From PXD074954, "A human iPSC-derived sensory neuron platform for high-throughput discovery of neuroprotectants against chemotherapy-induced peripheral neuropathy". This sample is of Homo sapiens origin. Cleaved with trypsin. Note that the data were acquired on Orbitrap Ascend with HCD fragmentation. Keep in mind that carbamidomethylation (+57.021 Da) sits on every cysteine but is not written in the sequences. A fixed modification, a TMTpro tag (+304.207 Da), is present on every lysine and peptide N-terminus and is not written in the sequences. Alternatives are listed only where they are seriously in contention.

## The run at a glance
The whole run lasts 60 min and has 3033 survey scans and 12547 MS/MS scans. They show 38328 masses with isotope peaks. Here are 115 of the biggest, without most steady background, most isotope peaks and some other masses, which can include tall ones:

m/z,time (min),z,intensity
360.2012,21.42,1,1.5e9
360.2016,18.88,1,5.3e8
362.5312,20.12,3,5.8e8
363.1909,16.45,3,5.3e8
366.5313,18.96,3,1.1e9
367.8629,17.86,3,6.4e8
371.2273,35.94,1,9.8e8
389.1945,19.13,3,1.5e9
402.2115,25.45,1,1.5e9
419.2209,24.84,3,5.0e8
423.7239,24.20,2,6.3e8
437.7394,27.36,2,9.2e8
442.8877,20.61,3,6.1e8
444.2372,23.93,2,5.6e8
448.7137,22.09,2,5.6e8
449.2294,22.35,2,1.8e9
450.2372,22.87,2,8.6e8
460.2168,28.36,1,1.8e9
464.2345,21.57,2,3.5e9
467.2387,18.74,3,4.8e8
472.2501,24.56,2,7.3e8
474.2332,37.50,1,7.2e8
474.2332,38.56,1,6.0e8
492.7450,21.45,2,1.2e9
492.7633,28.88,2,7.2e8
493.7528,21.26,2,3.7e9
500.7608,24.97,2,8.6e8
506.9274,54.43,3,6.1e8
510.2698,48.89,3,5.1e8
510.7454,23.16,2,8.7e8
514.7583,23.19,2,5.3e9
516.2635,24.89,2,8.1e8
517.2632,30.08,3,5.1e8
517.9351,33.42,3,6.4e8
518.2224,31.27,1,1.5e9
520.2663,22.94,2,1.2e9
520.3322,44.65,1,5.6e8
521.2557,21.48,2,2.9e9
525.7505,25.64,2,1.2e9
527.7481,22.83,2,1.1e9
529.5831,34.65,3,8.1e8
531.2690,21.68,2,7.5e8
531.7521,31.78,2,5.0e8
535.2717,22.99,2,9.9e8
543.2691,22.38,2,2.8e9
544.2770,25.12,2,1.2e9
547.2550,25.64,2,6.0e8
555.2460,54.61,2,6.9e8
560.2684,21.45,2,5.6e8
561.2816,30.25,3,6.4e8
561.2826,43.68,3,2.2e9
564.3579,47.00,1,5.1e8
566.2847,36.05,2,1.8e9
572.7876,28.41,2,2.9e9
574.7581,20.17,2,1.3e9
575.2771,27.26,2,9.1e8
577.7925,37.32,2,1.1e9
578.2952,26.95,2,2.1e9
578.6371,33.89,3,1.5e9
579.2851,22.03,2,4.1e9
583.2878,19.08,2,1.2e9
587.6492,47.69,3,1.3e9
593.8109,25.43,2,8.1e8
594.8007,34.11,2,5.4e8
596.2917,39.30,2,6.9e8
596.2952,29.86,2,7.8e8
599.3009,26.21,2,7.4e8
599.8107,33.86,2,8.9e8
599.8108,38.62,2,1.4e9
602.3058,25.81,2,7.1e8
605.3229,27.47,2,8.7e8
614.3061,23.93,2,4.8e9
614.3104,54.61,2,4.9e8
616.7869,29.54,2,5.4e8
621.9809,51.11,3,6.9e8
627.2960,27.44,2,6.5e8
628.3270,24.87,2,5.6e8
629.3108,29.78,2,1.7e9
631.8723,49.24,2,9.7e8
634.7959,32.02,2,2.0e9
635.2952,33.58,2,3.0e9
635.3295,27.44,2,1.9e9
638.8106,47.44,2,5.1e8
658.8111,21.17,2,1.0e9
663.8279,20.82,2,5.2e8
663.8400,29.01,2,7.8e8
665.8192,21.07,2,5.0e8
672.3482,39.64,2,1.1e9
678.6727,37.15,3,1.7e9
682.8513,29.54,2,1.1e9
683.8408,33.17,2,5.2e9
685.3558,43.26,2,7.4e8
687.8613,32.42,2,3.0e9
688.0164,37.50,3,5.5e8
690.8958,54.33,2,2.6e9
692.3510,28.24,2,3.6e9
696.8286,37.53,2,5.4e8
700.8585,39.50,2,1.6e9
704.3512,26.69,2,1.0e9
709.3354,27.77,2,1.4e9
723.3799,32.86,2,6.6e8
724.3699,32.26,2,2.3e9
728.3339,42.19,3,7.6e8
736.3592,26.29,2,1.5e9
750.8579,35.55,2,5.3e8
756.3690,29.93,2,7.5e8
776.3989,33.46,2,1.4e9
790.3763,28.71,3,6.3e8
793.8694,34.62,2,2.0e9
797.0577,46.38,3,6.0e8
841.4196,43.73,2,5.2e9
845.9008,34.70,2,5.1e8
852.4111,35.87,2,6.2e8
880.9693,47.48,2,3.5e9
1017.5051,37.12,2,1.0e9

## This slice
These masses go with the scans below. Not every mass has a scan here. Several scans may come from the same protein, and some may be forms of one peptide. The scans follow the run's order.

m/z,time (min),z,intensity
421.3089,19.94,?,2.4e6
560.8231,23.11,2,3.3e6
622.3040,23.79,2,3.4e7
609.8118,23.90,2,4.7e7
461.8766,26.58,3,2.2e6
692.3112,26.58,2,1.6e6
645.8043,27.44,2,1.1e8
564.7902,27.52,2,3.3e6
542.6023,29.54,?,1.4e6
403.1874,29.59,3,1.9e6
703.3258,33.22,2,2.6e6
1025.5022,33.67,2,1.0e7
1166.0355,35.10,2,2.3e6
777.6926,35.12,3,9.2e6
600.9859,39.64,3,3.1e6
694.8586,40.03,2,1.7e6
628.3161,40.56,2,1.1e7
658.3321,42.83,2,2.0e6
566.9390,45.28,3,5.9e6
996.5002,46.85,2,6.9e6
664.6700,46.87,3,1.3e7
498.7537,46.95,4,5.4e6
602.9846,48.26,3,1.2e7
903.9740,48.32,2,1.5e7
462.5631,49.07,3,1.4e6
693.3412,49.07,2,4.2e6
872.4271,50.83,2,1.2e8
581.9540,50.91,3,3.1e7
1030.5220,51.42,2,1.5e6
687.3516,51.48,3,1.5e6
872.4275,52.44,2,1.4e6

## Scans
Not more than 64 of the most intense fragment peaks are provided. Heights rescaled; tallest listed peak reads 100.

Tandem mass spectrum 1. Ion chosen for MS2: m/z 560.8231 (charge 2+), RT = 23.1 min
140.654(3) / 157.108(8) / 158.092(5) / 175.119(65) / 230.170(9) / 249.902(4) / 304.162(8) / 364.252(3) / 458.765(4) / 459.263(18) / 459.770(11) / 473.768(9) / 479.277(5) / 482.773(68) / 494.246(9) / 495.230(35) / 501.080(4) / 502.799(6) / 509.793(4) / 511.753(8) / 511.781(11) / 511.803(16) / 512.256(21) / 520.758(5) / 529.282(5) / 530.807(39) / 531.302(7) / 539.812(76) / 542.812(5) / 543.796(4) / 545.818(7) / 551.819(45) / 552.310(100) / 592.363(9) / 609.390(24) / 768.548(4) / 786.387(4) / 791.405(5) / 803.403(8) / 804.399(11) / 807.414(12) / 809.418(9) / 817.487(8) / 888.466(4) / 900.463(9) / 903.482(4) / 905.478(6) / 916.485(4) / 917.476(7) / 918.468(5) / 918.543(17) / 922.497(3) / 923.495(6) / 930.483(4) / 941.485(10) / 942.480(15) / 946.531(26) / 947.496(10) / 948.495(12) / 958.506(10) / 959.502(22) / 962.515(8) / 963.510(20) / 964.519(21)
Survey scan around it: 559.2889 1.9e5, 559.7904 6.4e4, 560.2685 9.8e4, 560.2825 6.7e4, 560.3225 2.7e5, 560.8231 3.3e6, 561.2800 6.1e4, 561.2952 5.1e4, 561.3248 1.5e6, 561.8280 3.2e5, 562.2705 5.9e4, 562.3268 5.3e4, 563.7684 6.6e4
Plausible peptides:
1. SSLS[Dehydrated]RER (0.90)
Source protein: Eukaryotic translation initiation factor 4 gamma 1 (EIF4G1, Q04637)
Fragment annotation:
157.108,y1-H2O
158.092,y1-NH3
175.119,y1
304.162,y2
364.252,a1
473.768,b6 2+
479.277,b2
512.256,y4-NH3
529.282,y4
551.819,prec-H2O 2+
552.310,prec-NH3 2+
592.363,b3
817.487,b5
946.531,b6

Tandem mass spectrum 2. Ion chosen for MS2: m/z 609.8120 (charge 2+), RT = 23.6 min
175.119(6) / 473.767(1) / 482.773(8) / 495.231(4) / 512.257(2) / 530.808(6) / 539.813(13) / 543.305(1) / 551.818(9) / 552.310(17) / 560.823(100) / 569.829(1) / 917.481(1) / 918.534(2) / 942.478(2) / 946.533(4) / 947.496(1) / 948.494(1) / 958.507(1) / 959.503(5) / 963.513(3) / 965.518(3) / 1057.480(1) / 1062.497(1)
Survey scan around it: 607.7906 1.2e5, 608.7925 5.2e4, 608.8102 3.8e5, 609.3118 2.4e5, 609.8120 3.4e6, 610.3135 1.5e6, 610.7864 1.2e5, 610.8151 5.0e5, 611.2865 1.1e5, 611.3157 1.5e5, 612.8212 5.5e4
Plausible peptides:
1. S[Phospho]SLSRER (0.25)
2. SSLS[Phospho]RER (0.15)
3. SS[Phospho]LSRER (0.15)
The peaks do not settle the modification site.
Source protein: Eukaryotic translation initiation factor 4 gamma 1 (EIF4G1, Q04637), if the peptide is right
Fragment annotation for the first candidate:
175.119,y1
473.767,b6-H3PO4 2+
560.823,prec-H3PO4 2+
946.533,b6-H3PO4

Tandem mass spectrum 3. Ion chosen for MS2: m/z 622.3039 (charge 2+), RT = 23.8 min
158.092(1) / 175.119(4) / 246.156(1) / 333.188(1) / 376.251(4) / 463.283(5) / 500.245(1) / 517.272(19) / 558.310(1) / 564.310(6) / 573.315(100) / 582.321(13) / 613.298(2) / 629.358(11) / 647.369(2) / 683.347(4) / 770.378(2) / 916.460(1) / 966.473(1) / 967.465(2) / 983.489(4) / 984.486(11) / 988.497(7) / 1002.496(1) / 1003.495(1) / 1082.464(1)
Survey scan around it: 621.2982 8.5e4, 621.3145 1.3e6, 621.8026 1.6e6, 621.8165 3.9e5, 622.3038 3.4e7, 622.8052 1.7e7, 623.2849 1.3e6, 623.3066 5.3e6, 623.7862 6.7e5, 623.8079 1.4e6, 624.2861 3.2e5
Plausible peptides:
1. ASPS[Phospho]PSSAR (0.98)
Source protein: Coiled-coil domain-containing protein 177 (CCDC177, Q9NQR7)
Fragment annotation:
158.092,y1-NH3
175.119,y1
246.156,y2
333.188,y3
376.251,b1
463.283,b2
500.245,y5-NH3
517.272,y5
573.315,prec-H3PO4 2+
613.298,prec-H2O 2+
629.358,b4-H3PO4
683.347,y7-H3PO4
770.378,y8-H3PO4

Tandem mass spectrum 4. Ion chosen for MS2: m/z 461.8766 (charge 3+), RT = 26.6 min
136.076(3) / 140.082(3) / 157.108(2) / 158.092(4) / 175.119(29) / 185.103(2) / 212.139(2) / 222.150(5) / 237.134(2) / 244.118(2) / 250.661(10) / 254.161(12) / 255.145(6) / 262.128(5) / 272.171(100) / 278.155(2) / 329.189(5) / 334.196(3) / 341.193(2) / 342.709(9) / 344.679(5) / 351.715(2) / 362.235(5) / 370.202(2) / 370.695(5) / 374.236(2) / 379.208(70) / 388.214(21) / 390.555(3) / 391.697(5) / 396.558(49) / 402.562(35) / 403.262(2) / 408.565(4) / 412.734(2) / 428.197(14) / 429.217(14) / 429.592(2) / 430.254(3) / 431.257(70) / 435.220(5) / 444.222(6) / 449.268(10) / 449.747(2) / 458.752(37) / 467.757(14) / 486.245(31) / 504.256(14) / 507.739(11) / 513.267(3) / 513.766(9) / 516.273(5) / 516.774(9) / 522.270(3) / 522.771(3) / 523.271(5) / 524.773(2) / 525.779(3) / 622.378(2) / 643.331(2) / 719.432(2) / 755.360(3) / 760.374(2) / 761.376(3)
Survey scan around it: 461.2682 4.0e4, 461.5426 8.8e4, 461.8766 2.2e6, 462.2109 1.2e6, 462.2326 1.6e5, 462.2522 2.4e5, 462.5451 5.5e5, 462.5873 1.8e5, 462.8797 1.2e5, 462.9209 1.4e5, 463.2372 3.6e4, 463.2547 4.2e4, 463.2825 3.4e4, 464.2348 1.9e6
Plausible peptides:
1. GS[Phospho]PRYS[Phospho]PR (0.99)
Source protein: Serine/arginine-rich splicing factor 1 (SRSF1, Q07955)
Fragment annotation:
136.076,Imm-Y
157.108,y1-H2O
158.092,y1-NH3
175.119,y1
254.161,y2-H2O
255.145,y2-NH3
272.171,y2
341.193,y3-H3PO4
342.709,b4-H3PO4 2+
362.235,b1
379.208,y6-H3PO4 2+
391.697,b4 2+
428.197,y6 2+
429.217,prec-H3PO4 3+
431.257,b2-H3PO4
504.256,y4-H3PO4
507.739,b6-H3PO4 2+

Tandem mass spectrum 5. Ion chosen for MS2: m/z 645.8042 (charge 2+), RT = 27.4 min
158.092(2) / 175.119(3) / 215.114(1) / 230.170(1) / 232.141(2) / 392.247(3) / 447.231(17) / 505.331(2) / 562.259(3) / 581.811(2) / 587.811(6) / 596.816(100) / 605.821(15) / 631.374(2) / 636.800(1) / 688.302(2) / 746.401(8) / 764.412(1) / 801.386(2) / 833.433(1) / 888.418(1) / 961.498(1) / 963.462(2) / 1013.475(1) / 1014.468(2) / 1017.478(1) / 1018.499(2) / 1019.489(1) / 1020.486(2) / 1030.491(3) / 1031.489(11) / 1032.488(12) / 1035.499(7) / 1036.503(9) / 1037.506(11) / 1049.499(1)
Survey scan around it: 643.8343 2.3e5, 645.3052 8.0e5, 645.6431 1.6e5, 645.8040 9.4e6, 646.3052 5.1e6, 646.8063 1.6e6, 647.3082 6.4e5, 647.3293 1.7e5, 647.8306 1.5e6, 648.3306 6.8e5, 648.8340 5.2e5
Plausible peptides:
1. SIGS[Phospho]DSQGR (0.99)
Source protein: Pericentriolar material 1 protein (PCM1, Q15154)
Fragment annotation:
158.092,y1-NH3
175.119,y1
215.114,y2-NH3
232.141,y2
392.247,b1
447.231,y4
505.331,b2
562.259,y5
596.816,prec-H3PO4 2+
631.374,b4-H3PO4
636.800,prec-H2O 2+
688.302,y7-H3PO4
746.401,b5-H3PO4
801.386,y8-H3PO4
833.433,b6-H3PO4
961.498,b7-H3PO4

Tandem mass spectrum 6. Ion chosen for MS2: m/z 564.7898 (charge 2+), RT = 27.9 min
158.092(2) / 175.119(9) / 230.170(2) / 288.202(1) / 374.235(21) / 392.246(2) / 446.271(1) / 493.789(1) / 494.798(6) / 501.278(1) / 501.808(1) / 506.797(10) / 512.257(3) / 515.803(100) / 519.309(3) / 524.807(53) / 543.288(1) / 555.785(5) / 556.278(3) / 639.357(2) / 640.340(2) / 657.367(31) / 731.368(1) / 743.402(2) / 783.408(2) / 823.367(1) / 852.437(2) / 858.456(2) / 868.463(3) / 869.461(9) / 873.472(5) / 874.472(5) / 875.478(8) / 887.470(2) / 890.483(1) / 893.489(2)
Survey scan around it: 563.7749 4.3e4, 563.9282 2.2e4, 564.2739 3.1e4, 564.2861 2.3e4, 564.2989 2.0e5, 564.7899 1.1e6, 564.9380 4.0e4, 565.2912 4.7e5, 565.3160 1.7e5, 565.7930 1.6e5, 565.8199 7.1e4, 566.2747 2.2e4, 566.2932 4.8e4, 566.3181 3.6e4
Plausible peptides:
1. S[Phospho]PNGTIR (0.99)
Source protein: Isocitrate dehydrogenase [NADP], mitochondrial (IDH2, P48735) (or a close relative)
Fragment annotation:
158.092,y1-NH3
175.119,y1
288.202,y2
446.271,y4
515.803,prec-H3PO4 2+
543.288,y5-NH3
555.785,prec-H2O 2+
556.278,prec-NH3 2+
639.357,y6-H2O
640.340,y6-NH3
657.367,y6
743.402,b5-H3PO4
823.367,b5-H2O

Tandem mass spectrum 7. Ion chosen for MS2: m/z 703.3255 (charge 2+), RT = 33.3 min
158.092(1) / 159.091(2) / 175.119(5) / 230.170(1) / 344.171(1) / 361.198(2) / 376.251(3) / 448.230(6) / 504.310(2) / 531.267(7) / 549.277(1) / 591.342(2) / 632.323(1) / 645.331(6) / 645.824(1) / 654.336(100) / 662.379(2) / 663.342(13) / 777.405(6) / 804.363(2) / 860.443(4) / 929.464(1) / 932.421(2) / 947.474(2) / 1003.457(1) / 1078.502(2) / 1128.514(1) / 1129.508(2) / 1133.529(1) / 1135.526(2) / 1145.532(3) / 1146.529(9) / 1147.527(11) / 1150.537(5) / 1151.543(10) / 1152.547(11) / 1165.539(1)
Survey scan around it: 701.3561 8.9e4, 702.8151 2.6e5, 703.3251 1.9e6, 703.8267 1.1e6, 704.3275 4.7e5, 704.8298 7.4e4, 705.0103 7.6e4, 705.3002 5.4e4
Plausible peptides:
1. AQSADT[Phospho]SWR (0.95)
Source protein: Nestin (NES, P48681)
Fragment annotation:
158.092,y1-NH3
159.091,Imm-W
175.119,y1
344.171,y2-NH3
361.198,y2
376.251,b1
448.230,y3
504.310,b2
531.267,y4-H3PO4
591.342,b3
654.336,prec-H3PO4 2+
662.379,b4
777.405,b5
804.363,y7-H3PO4
860.443,b6-H3PO4
932.421,y8-H3PO4
947.474,b7-H3PO4

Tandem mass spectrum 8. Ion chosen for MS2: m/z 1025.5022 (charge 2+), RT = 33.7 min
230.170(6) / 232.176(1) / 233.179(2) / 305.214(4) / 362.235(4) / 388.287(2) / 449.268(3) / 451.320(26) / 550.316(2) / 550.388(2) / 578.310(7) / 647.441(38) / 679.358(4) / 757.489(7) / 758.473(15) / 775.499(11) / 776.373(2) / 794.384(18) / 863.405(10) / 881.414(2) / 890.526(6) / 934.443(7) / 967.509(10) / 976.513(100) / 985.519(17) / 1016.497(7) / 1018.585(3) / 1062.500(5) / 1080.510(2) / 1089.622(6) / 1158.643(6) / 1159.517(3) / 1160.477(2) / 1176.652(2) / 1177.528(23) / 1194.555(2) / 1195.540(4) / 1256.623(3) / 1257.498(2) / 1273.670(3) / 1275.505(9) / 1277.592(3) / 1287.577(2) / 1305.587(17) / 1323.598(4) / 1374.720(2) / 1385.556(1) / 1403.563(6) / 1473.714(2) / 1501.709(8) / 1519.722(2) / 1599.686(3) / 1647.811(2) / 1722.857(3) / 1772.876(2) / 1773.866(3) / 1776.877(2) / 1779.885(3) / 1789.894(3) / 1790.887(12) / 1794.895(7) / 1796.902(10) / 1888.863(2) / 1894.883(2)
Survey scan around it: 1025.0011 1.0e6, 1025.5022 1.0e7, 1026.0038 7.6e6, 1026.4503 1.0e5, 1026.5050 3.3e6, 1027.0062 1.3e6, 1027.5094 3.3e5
Plausible peptides:
1. GSETDS[Phospho]AQDQPVK (0.99)
Source protein: Glycylpeptide N-tetradecanoyltransferase 1 (NMT1, P30419)
Fragment annotation:
305.214,whole tag
362.235,b1
449.268,b2
451.320,y1
550.316,a3
550.388,y2
578.310,b3
647.441,y3
679.358,b4
757.489,y4-H2O
758.473,y4-NH3
775.499,y4
776.373,b5-H2O
794.384,b5
863.405,b6-H3PO4
890.526,y5
934.443,b7-H3PO4
976.513,prec-H3PO4 2+
1016.497,prec-H2O 2+
1018.585,y6
1062.500,b8-H3PO4
1089.622,y7
1158.643,y8-H3PO4
1160.477,b8
1177.528,b9-H3PO4
1256.623,y8
1257.498,b9-H2O
1273.670,y9-H3PO4
1275.505,b9
1305.587,b10-H3PO4
1374.720,y10-H3PO4
1385.556,b10-H2O
1403.563,b10
1501.709,b12-H3PO4
1599.686,b12

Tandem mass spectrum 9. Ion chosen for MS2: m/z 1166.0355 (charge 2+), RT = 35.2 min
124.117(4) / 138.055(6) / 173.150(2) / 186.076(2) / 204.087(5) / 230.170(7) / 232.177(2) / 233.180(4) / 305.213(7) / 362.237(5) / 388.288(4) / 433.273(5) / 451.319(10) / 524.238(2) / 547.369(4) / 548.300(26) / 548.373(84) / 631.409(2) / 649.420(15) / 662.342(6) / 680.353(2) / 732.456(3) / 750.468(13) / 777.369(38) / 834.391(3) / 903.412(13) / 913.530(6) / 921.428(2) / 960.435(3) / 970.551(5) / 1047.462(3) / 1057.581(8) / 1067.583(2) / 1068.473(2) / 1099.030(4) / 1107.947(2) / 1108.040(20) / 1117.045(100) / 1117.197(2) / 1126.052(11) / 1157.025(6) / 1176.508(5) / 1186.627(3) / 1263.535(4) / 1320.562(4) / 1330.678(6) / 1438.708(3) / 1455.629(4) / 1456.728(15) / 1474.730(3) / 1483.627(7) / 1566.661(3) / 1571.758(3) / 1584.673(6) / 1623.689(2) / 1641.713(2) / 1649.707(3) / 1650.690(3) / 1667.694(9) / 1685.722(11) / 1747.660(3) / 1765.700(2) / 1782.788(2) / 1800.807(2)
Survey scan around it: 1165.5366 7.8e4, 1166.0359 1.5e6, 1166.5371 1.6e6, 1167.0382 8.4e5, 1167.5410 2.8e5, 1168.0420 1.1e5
Plausible peptides:
1. GADNDGS[Phospho]GSESGYTTPK (0.85)
2. GADNDGSGS[Phospho]ESGYTTPK (0.10)
The peaks do not settle the modification site.
Source protein: FMR1-interacting protein NUFIP2 (NUFIP2, Q7Z417)
Fragment annotation for the first candidate:
305.213,whole tag
362.237,b1
433.273,b2
451.319,y1
548.300,b3
548.373,y2
631.409,y3-H2O
649.420,y3
662.342,b4
732.456,y4-H2O
750.468,y4
777.369,b5
834.391,b6
903.412,b7-H3PO4
913.530,y5
960.435,b8-H3PO4
970.551,y6
1047.462,b9-H3PO4
1057.581,y7
1117.045,prec-H3PO4 2+
1157.025,prec-H2O 2+
1176.508,b10-H3PO4
1186.627,y8
1263.535,b11-H3PO4
1320.562,b12-H3PO4
1330.678,y10
1456.728,y12-H3PO4
1483.627,b13-H3PO4
1571.758,y13-H3PO4
1584.673,b14-H3PO4
1685.722,b15-H3PO4
1765.700,b15-H2O
1800.807,y15-H3PO4

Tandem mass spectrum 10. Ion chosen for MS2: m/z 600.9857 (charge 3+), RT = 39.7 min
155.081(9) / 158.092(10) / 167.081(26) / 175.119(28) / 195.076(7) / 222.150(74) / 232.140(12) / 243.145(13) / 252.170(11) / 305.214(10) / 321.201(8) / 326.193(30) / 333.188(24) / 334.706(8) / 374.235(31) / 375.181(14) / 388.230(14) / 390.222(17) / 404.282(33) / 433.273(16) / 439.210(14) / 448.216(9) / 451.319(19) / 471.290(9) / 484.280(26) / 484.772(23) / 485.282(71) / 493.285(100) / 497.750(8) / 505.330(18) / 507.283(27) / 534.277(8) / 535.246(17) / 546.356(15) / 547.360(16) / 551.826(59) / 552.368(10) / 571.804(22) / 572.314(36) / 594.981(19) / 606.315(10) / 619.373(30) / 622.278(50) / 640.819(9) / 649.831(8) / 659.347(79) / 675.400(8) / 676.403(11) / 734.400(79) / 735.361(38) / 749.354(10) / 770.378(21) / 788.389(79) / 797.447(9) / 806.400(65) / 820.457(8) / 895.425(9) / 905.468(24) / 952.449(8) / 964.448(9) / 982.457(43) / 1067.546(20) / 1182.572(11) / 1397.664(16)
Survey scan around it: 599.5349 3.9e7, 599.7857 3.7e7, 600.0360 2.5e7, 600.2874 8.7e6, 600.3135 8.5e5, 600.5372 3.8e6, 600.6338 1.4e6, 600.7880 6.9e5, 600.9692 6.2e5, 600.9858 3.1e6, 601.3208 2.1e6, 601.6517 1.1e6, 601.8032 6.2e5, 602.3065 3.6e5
Plausible peptides:
1. VTNDIS[Dehydrated]PESSPGVGR (0.85)
Source protein: Pericentriolar material 1 protein (PCM1, Q15154)
Fragment annotation:
158.092,y1-NH3
175.119,y1
232.140,y2
243.145,y5 2+
305.214,whole tag
388.230,y4
404.282,b1
485.282,y5
505.330,b2
534.277,y11 2+
572.314,y6
594.981,prec-H2O 3+
619.373,b3
659.347,y7
734.400,b4
770.378,y8-H2O
788.389,y8
1067.546,y11
1182.572,y12
1397.664,y14

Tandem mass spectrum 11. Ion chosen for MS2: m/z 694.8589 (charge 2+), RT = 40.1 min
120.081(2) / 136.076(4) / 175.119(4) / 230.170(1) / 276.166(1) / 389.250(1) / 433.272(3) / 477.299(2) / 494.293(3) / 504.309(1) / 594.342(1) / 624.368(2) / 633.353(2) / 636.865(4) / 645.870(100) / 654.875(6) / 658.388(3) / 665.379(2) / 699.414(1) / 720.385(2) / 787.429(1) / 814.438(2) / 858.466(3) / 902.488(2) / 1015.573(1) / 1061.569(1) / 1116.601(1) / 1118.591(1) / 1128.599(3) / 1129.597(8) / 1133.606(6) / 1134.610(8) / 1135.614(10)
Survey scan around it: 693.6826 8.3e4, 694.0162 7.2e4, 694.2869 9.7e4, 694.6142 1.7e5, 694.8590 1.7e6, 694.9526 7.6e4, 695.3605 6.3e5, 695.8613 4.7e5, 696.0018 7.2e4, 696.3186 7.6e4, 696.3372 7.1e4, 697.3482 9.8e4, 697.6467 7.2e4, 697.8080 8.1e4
Plausible peptides:
1. QAESLS[Phospho]LTR (0.95)
2. QAES[Phospho]LSLTR (0.05)
The peaks do not settle the modification site.
Source protein: Pericentriolar material 1 protein (PCM1, Q15154)
Fragment annotation for the first candidate:
175.119,y1
276.166,y2
389.250,y3
433.272,b1
504.309,b2
633.353,b3
645.870,prec-H3PO4 2+
658.388,y6-H3PO4
720.385,b4
787.429,y7-H3PO4
858.466,y8-H3PO4
902.488,b6-H3PO4
1015.573,b7-H3PO4

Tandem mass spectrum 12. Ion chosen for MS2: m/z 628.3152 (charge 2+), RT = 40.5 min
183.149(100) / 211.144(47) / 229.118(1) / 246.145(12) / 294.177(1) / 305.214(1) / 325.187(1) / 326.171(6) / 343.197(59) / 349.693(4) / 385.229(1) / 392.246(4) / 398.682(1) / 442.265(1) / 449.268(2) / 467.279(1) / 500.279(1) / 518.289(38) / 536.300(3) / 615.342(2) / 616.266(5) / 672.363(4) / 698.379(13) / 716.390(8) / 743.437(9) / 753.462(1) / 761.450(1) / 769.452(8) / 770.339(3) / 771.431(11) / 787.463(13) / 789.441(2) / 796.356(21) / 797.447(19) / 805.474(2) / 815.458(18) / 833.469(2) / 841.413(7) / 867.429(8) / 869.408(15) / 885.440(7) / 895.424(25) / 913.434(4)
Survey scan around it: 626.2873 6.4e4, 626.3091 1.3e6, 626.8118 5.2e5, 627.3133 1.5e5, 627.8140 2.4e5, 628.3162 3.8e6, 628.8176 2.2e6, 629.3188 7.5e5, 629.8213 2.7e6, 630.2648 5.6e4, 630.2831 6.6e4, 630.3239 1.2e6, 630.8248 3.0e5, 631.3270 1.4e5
Plausible peptides:
1. SGS[Phospho]PTVPIN (0.99)
Source protein: Isoform Delta 12 of Calcium/calmodulin-dependent protein kinase type II subunit delta (CAMK2D, Q13557-12)
Fragment annotation:
183.149,int(PI-CO)
211.144,int(PI)
229.118,y2-NH3
246.145,y2
305.214,whole tag
325.187,y3-H2O
326.171,y3-NH3
343.197,y3
392.246,b1
442.265,y4
449.268,b2
518.289,b3-H3PO4
615.342,b4-H3PO4
616.266,b3
716.390,b5-H3PO4
796.356,b5-H2O
815.458,b6-H3PO4
885.440,a6
895.424,b6-H2O
913.434,b6

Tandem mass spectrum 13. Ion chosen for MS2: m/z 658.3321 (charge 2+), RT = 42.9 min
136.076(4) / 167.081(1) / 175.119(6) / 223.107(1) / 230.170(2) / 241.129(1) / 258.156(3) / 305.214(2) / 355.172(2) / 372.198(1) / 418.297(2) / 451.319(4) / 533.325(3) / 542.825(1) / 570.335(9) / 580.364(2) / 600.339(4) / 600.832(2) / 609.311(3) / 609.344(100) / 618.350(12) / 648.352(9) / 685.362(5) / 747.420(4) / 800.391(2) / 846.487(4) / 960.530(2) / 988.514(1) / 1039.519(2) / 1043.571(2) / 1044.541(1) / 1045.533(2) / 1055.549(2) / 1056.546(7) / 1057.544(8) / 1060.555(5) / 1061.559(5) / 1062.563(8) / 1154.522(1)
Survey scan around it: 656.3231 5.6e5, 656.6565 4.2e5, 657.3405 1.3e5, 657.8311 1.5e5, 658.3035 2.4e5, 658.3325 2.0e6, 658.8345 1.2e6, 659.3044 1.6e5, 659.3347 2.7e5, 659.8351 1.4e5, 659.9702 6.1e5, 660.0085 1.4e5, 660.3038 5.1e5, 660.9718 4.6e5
Plausible peptides:
1. IDDVVNT[Phospho]R (0.99)
Source protein: T-complex protein 1 subunit delta (CCT4, P50991)
Fragment annotation:
175.119,y1
258.156,y2-H3PO4
305.214,whole tag
372.198,y3-H3PO4
418.297,b1
533.325,b2
570.335,y5-H3PO4
609.344,prec-H3PO4 2+
648.352,b3
685.362,y6-H3PO4
747.420,b4
800.391,y7-H3PO4
846.487,b5
960.530,b6
1043.571,b7-H3PO4

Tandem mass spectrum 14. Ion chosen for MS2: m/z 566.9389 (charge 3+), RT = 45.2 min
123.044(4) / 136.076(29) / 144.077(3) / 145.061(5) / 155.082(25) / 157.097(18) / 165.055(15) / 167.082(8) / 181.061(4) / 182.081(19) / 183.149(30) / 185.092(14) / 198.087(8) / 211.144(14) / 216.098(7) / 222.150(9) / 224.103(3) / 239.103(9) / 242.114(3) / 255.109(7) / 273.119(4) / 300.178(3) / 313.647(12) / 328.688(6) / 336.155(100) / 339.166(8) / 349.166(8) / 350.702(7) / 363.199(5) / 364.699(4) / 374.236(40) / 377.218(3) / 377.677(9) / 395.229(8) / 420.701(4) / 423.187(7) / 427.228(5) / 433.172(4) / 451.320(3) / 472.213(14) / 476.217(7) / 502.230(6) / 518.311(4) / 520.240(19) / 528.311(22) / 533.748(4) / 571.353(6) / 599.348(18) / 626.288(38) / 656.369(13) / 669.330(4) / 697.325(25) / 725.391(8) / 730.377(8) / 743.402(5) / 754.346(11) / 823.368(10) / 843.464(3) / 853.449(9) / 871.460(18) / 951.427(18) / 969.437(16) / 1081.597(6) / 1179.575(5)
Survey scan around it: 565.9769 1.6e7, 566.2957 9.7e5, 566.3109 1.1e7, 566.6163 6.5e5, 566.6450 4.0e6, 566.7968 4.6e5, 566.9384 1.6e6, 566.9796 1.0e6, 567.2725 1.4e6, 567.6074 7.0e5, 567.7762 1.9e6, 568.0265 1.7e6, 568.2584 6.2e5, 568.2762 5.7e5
Plausible peptides:
1. S[Phospho]PGAGSQPLPSPGY (0.99)
Source protein: Isoform 2 of Pleckstrin homology domain-containing family A member 4 (PLEKHA4, Q9H4M7-2)
Fragment annotation:
136.076,Imm-Y
145.061,int(GS)
155.082,int(PG)
157.097,int(PS-CO)
167.082,int(PS-H2O)
182.081,y1
183.149,int(PL-CO)
185.092,int(PS)
198.087,int(SQ-H2O)
211.144,int(PL)
216.098,int(SQ)
224.103,int(SPG-H2O)
239.103,y2
242.114,int(SPG)
255.109,int(GSQ-H2O)
273.119,int(GSQ)
336.155,y3
339.166,int(PSPG)
395.229,int(PLPS)
423.187,y4
472.213,b1
502.230,y5-H2O
520.240,y5
528.311,b3-H3PO4
599.348,b4-H3PO4
626.288,b3
656.369,b5-H3PO4
669.330,a4
697.325,b4
730.377,y7
743.402,b6-H3PO4
754.346,b5
823.368,b6-H2O
871.460,b7-H3PO4
951.427,b7-H2O
969.437,b7
1081.597,b9-H3PO4
1179.575,b9

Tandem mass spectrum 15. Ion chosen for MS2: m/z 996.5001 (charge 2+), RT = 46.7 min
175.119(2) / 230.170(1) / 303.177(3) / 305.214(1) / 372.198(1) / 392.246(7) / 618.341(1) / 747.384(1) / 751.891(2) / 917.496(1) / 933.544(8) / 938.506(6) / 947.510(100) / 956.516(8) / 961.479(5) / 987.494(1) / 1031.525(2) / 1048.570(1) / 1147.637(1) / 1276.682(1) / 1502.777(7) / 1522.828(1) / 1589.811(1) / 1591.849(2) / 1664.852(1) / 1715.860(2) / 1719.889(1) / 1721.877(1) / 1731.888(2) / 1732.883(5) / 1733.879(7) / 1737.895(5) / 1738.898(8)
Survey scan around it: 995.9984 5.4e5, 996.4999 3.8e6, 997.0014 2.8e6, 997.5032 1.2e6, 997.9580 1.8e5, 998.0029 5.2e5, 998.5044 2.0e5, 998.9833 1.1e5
Plausible peptides:
1. SPEEVDKES[Phospho]QR (0.99)
Source protein: Nestin (NES, P48681)
Fragment annotation:
175.119,y1
303.177,y2
305.214,whole tag
372.198,y3-H3PO4
392.246,b1
618.341,b3
747.384,b4
751.891,y10-H3PO4 2+
933.544,y5-H3PO4
947.510,prec-H3PO4 2+
961.479,b6
987.494,prec-H2O 2+
1031.525,y5
1048.570,y6-H3PO4
1147.637,y7-H3PO4
1276.682,y8-H3PO4
1502.777,y10-H3PO4
1522.828,b8
1591.849,b9-H3PO4
1719.889,b10-H3PO4

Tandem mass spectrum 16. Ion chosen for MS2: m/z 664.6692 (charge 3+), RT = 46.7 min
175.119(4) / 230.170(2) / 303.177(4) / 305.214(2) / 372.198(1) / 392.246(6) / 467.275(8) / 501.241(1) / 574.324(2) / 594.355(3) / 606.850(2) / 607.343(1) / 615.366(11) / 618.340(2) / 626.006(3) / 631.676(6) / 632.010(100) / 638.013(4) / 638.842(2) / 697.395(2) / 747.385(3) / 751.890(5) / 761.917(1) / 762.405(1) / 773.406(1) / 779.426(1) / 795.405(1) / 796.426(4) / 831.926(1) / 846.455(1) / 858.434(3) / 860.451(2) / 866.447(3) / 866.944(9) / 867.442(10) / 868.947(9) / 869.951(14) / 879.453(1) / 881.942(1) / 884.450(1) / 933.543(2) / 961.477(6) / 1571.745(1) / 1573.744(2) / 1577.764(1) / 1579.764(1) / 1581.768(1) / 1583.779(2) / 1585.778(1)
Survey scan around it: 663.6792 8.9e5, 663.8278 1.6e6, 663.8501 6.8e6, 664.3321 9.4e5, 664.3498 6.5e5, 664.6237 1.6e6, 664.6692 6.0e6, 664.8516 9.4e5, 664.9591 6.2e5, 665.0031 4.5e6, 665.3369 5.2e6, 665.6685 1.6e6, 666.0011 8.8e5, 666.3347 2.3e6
Same neutral mass as scan 15, at another charge and at about the same time. Recurring here: that scan's b1, b3, b4, b6, y1 and y2.
Plausible peptides:
1. SPEEVDKES[Phospho]QR (0.99)
Source protein: Nestin (NES, P48681)
Fragment annotation:
175.119,y1
303.177,y2
305.214,whole tag
372.198,y3-H3PO4
392.246,b1
467.275,y5-H3PO4 2+
501.241,y4-H3PO4
574.324,y7-H3PO4 2+
618.340,b3
632.010,prec-H3PO4 3+
638.842,y8-H3PO4 2+
697.395,b7 2+
747.385,b4
751.890,y10-H3PO4 2+
761.917,b8 2+
796.426,b9-H3PO4 2+
846.455,b5
860.451,b10-H3PO4 2+
933.543,y5-H3PO4
961.477,b6

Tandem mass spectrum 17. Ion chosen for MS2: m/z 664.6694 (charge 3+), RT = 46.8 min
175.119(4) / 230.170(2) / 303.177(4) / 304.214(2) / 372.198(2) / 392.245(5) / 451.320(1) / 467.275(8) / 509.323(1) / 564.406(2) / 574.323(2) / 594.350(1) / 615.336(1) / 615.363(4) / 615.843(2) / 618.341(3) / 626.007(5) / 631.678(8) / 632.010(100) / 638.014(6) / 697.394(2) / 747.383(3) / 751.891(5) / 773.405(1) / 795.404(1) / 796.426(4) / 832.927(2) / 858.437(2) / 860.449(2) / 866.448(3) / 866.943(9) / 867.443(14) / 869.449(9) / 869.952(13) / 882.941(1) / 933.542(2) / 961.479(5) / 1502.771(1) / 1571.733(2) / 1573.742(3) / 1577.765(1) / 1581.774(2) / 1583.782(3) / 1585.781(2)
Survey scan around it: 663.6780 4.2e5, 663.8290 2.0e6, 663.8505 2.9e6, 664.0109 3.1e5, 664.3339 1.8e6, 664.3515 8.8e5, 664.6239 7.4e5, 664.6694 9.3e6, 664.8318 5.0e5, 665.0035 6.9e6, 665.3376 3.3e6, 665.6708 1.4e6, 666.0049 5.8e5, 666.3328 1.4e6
The same precursor as scan 16 and at about the same time. The peaks in common include scan 16's b1, b3, b4, b6, b7 2+, y1 and y2.
Plausible peptides:
1. SPEEVDKES[Phospho]QR (0.99)
Source protein: Nestin (NES, P48681)
Fragment annotation:
175.119,y1
303.177,y2
372.198,y3-H3PO4
392.245,b1
467.275,y5-H3PO4 2+
574.323,y7-H3PO4 2+
618.341,b3
632.010,prec-H3PO4 3+
697.394,b7 2+
747.383,b4
751.891,y10-H3PO4 2+
796.426,b9-H3PO4 2+
860.449,b10-H3PO4 2+
933.542,y5-H3PO4
961.479,b6
1502.771,y10-H3PO4

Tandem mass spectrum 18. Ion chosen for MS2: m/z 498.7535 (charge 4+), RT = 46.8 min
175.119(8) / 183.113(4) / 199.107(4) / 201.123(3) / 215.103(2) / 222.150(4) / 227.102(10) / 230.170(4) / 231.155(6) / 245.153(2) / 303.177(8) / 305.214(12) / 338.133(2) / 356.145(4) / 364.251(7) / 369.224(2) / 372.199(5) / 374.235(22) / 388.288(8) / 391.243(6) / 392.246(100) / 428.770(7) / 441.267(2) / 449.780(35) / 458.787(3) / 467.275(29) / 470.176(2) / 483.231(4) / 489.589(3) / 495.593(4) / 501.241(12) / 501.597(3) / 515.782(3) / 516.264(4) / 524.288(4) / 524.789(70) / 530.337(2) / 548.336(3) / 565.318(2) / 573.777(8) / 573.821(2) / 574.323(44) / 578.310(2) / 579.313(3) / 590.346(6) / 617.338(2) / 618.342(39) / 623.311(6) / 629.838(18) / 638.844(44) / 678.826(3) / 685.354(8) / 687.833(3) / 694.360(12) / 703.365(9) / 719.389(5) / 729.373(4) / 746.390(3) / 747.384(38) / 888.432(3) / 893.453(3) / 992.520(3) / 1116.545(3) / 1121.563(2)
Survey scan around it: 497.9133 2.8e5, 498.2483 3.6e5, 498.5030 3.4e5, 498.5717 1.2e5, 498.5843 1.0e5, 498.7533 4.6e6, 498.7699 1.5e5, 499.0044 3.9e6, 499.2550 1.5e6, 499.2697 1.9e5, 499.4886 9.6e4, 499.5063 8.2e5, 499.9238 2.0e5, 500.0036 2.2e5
The same neutral mass as scan 15, in a different charge state and at about the same time. Shared peaks include scan 15's b1, b3, b4, y1 and y2.
Plausible peptides:
1. SPEEVDKES[Phospho]QR (0.99)
Source protein: Nestin (NES, P48681)
Fragment annotation:
175.119,y1
199.107,int(PE-CO)
215.103,int(VD)
227.102,int(PE)
303.177,y2
305.214,whole tag
338.133,int(PEE-H2O)
356.145,int(PEE)
364.251,a1
372.199,y3-H3PO4
392.246,b1
467.275,y5-H3PO4 2+
470.176,y3
501.241,y4-H3PO4
516.264,y5 2+
524.789,y6-H3PO4 2+
548.336,int(DK)
573.777,y6 2+
574.323,y7-H3PO4 2+
590.346,a3
618.342,b3
623.311,y7 2+
638.844,y8-H3PO4 2+
678.826,y8-H2O 2+
687.833,y8 2+
703.365,y9-H3PO4 2+
719.389,a4
729.373,b4-H2O
747.384,b4

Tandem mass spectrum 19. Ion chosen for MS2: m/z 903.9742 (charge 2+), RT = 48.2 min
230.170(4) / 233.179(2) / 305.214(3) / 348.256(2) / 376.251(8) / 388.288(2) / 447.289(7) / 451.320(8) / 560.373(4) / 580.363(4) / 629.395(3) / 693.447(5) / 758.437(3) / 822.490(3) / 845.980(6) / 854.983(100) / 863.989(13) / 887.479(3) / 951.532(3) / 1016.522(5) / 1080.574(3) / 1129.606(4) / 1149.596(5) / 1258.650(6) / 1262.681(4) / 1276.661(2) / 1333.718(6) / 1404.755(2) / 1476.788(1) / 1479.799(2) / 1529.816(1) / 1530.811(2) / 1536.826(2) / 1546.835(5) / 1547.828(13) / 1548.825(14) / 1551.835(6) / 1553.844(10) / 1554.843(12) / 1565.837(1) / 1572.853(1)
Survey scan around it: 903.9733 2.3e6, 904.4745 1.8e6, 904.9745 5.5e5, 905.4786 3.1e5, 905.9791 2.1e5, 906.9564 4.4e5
Plausible peptides:
1. AALS[Phospho]EEELEK (0.99)
Source protein: Eukaryotic translation initiation factor 4 gamma 1 (EIF4G1, Q04637)
Fragment annotation:
305.214,whole tag
348.256,a1
376.251,b1
447.289,b2
451.320,y1
560.373,b3
580.363,y2
629.395,b4-H3PO4
693.447,y3
758.437,b5-H3PO4
822.490,y4
854.983,prec-H3PO4 2+
887.479,b6-H3PO4
951.532,y5
1016.522,b7-H3PO4
1080.574,y6
1129.606,b8-H3PO4
1149.596,y7-H3PO4
1258.650,b9-H3PO4
1262.681,y8-H3PO4
1333.718,y9-H3PO4

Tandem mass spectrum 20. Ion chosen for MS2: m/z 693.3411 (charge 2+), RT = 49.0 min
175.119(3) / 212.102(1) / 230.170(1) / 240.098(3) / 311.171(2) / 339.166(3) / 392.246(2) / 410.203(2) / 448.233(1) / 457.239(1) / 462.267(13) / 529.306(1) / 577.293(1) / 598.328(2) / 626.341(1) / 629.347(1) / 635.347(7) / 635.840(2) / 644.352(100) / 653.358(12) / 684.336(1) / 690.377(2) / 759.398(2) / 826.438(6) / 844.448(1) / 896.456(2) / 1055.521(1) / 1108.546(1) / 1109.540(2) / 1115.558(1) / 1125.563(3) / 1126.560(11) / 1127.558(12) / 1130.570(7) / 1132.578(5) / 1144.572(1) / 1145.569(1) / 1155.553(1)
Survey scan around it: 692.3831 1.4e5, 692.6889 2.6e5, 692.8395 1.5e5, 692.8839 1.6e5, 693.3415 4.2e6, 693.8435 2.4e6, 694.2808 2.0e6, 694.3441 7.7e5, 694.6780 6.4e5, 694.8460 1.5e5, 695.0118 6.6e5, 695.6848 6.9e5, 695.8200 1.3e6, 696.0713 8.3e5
Plausible peptides:
1. SHS[Phospho]LDSLSR (0.99)
Source protein: Coiled-coil domain-containing protein 177 (CCDC177, Q9NQR7)
Fragment annotation:
175.119,y1
392.246,b1
457.239,b6-H3PO4 2+
462.267,y4
529.306,b2
577.293,y5
598.328,b3-H3PO4
644.352,prec-H3PO4 2+
684.336,prec-H2O 2+
690.377,y6
759.398,y7-H3PO4
826.438,b5-H3PO4
896.456,y8-H3PO4

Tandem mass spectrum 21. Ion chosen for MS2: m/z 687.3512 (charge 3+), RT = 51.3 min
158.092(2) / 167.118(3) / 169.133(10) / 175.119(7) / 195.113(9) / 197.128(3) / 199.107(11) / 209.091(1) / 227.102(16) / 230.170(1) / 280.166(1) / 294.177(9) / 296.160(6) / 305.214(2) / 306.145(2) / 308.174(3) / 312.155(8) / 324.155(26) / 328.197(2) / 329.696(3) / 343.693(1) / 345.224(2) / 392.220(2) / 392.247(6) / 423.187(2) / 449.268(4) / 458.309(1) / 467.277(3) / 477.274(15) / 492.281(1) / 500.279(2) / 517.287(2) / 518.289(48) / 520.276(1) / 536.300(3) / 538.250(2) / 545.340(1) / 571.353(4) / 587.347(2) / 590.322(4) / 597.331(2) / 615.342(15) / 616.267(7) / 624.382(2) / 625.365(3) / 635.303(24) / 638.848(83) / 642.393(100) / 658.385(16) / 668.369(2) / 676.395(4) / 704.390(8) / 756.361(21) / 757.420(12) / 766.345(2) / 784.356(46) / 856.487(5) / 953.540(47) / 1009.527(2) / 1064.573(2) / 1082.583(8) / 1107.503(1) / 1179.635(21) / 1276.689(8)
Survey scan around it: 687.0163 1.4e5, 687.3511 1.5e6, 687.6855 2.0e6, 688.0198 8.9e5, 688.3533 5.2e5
Plausible peptides:
1. SGS[Phospho]PAPPEPVDPSLGLR (0.99)
Source protein: BAI1-associated protein 3 (BAIAP3, O94812)
Fragment annotation:
158.092,y1-NH3
167.118,int(PP-CO)
169.133,int(PV-CO)
175.119,y1
195.113,int(PP)
197.128,int(PV)
199.107,int(PE-CO)
209.091,int(PE-H2O)
227.102,int(PE)
305.214,whole tag
306.145,int(PPE-H2O)
312.155,int(PVD)
324.155,int(PPE)
328.197,y3-NH3
345.224,y3
392.247,b1
449.268,b2
458.309,y4
477.274,y9 2+
518.289,b3-H3PO4
520.276,int(PPEPV)
538.250,int(PEPVD)
545.340,y5
590.322,y11 2+
615.342,b4-H3PO4
616.267,b3
624.382,y6-H2O
625.365,y6-NH3
635.303,int(PPEPVD)
638.848,y12 2+
642.393,y6
756.361,a5
757.420,y7
766.345,b5-H2O
784.356,b5
856.487,y8
953.540,y9
1009.527,b8-H3PO4
1064.573,y10-H2O
1082.583,y10
1107.503,b8
1179.635,y11
1276.689,y12

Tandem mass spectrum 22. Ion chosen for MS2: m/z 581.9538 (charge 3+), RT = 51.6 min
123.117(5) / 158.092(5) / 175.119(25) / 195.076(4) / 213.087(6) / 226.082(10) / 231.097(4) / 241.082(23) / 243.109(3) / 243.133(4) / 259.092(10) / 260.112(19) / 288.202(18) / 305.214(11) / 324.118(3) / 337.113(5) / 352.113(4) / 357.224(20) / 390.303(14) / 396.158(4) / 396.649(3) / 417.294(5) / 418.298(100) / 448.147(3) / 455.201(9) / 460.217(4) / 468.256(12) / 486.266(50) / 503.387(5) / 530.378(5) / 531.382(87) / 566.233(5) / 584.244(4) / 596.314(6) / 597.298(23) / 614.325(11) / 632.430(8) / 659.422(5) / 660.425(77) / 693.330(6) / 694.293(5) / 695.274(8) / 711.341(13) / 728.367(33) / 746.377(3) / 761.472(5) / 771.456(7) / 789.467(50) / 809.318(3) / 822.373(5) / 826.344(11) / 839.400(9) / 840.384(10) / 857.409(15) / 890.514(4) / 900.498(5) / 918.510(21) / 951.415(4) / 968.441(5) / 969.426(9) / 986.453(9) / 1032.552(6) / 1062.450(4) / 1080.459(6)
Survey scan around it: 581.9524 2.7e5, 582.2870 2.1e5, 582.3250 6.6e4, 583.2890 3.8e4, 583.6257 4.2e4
Plausible peptides:
1. LLEEENQES[Phospho]LR (0.99)
Source protein: Nestin (NES, P48681)
Fragment annotation:
158.092,y1-NH3
175.119,y1
231.097,int(EE-CO)
241.082,int(EE-H2O)
243.109,int(NQ)
243.133,int(LE)
259.092,int(EE)
288.202,y2
305.214,whole tag
357.224,y3-H3PO4
390.303,a1
418.298,b1
455.201,y3
486.266,y4-H3PO4
503.387,a2
531.382,b2
566.233,y4-H2O
584.244,y4
614.325,y5-H3PO4
632.430,a3
660.425,b3
694.293,y5-H2O
695.274,y5-NH3
728.367,y6-H3PO4
761.472,a4
771.456,b4-H2O
789.467,b4
809.318,y6-NH3
826.344,y6
857.409,y7-H3PO4
890.514,a5
900.498,b5-H2O
918.510,b5
986.453,y8-H3PO4
1032.552,b6

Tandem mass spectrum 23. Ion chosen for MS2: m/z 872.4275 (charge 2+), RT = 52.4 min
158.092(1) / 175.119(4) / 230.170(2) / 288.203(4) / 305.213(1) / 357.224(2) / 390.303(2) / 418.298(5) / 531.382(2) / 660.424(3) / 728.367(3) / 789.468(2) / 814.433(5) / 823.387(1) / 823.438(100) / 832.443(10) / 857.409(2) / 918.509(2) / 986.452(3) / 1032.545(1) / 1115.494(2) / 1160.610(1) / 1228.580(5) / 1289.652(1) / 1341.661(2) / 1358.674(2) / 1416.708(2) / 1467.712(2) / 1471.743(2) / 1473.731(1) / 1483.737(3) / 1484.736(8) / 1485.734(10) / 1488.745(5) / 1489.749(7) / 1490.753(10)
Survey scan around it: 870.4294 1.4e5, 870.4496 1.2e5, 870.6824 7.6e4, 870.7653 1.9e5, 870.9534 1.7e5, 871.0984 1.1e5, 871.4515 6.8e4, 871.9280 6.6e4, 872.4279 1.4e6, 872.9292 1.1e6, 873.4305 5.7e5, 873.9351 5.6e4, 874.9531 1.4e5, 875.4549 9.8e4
Same neutral mass as scan 22, in a different charge state. The peaks in common include scan 22's b1, b2, b3, b4, b5, b6, y1 and y2.
Plausible peptides:
1. LLEEENQES[Phospho]LR (0.99)
Source protein: Nestin (NES, P48681)
Fragment annotation:
158.092,y1-NH3
175.119,y1
288.203,y2
305.213,whole tag
357.224,y3-H3PO4
390.303,a1
418.298,b1
531.382,b2
660.424,b3
728.367,y6-H3PO4
789.468,b4
823.438,prec-H3PO4 2+
857.409,y7-H3PO4
918.509,b5
986.452,y8-H3PO4
1032.545,b6
1115.494,y9-H3PO4
1160.610,b7
1228.580,y10-H3PO4
1289.652,b8
1358.674,b9-H3PO4

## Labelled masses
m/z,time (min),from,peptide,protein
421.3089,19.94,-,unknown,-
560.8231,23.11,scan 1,SSLS[Dehydrated]RER,EIF4G1
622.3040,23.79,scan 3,ASPS[Phospho]PSSAR,CCDC177
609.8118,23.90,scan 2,S[Phospho]SLSRER (only a guess),"EIF4G1, if the peptide is right"
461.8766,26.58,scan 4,GS[Phospho]PRYS[Phospho]PR,SRSF1
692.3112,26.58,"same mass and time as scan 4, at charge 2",GS[Phospho]PRYS[Phospho]PR,SRSF1
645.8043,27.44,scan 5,SIGS[Phospho]DSQGR,PCM1
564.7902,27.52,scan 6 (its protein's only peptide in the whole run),S[Phospho]PNGTIR,IDH2 (or a close relative) (rests on one peptide)
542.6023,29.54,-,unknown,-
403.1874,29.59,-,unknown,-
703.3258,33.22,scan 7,AQSADT[Phospho]SWR,NES
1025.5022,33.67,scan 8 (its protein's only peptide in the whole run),GSETDS[Phospho]AQDQPVK,NMT1 (rests on one peptide)
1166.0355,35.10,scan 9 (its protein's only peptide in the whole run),GADNDGS[Phospho]GSESGYTTPK (site uncertain),NUFIP2 (rests on one peptide)
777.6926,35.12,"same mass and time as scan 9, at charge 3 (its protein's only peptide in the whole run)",GADNDGS[Phospho]GSESGYTTPK (site uncertain),NUFIP2 (rests on one peptide)
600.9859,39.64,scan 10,VTNDIS[Dehydrated]PESSPGVGR,PCM1
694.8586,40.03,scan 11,QAESLS[Phospho]LTR (site uncertain),PCM1
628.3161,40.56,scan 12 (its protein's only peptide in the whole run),SGS[Phospho]PTVPIN,CAMK2D (rests on one peptide)
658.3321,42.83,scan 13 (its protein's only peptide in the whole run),IDDVVNT[Phospho]R,CCT4 (rests on one peptide)
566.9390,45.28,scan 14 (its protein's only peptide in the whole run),S[Phospho]PGAGSQPLPSPGY,PLEKHA4 (rests on one peptide)
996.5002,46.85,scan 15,SPEEVDKES[Phospho]QR,NES
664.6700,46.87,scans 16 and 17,SPEEVDKES[Phospho]QR,NES
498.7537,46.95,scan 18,SPEEVDKES[Phospho]QR,NES
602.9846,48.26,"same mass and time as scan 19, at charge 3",AALS[Phospho]EEELEK,EIF4G1
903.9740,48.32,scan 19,AALS[Phospho]EEELEK,EIF4G1
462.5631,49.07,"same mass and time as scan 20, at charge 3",SHS[Phospho]LDSLSR,CCDC177
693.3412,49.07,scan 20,SHS[Phospho]LDSLSR,CCDC177
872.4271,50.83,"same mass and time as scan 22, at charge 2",LLEEENQES[Phospho]LR,NES
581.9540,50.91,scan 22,LLEEENQES[Phospho]LR,NES
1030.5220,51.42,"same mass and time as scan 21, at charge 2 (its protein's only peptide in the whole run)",SGS[Phospho]PAPPEPVDPSLGLR,BAIAP3 (rests on one peptide)
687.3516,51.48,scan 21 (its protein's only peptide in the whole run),SGS[Phospho]PAPPEPVDPSLGLR,BAIAP3 (rests on one peptide)
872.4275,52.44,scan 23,LLEEENQES[Phospho]LR,NES

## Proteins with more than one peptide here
- Scans 1 and 19: 2 peptides of Eukaryotic translation initiation factor 4 gamma 1 (EIF4G1, Q04637). These scans cover residues 1144-1150 and 1235-1244 of its 1599 residues. Scan 2 may belong here too.
- Scans 3 and 20: 2 peptides of Coiled-coil domain-containing protein 177 (CCDC177, Q9NQR7). These scans cover residues 208-216 and 230-238 of its 707 residues.
- Scans 5, 10 and 11: 3 peptides of Pericentriolar material 1 protein (PCM1, Q15154). These scans cover residues 60-74, 116-124 and 367-375 of its 2024 residues.
- Scans 7, 15, 16, 17, 18, 22 and 23: 3 peptides of Nestin (NES, P48681). These scans cover residues 45-53, 883-893 and 905-915 of its 1621 residues.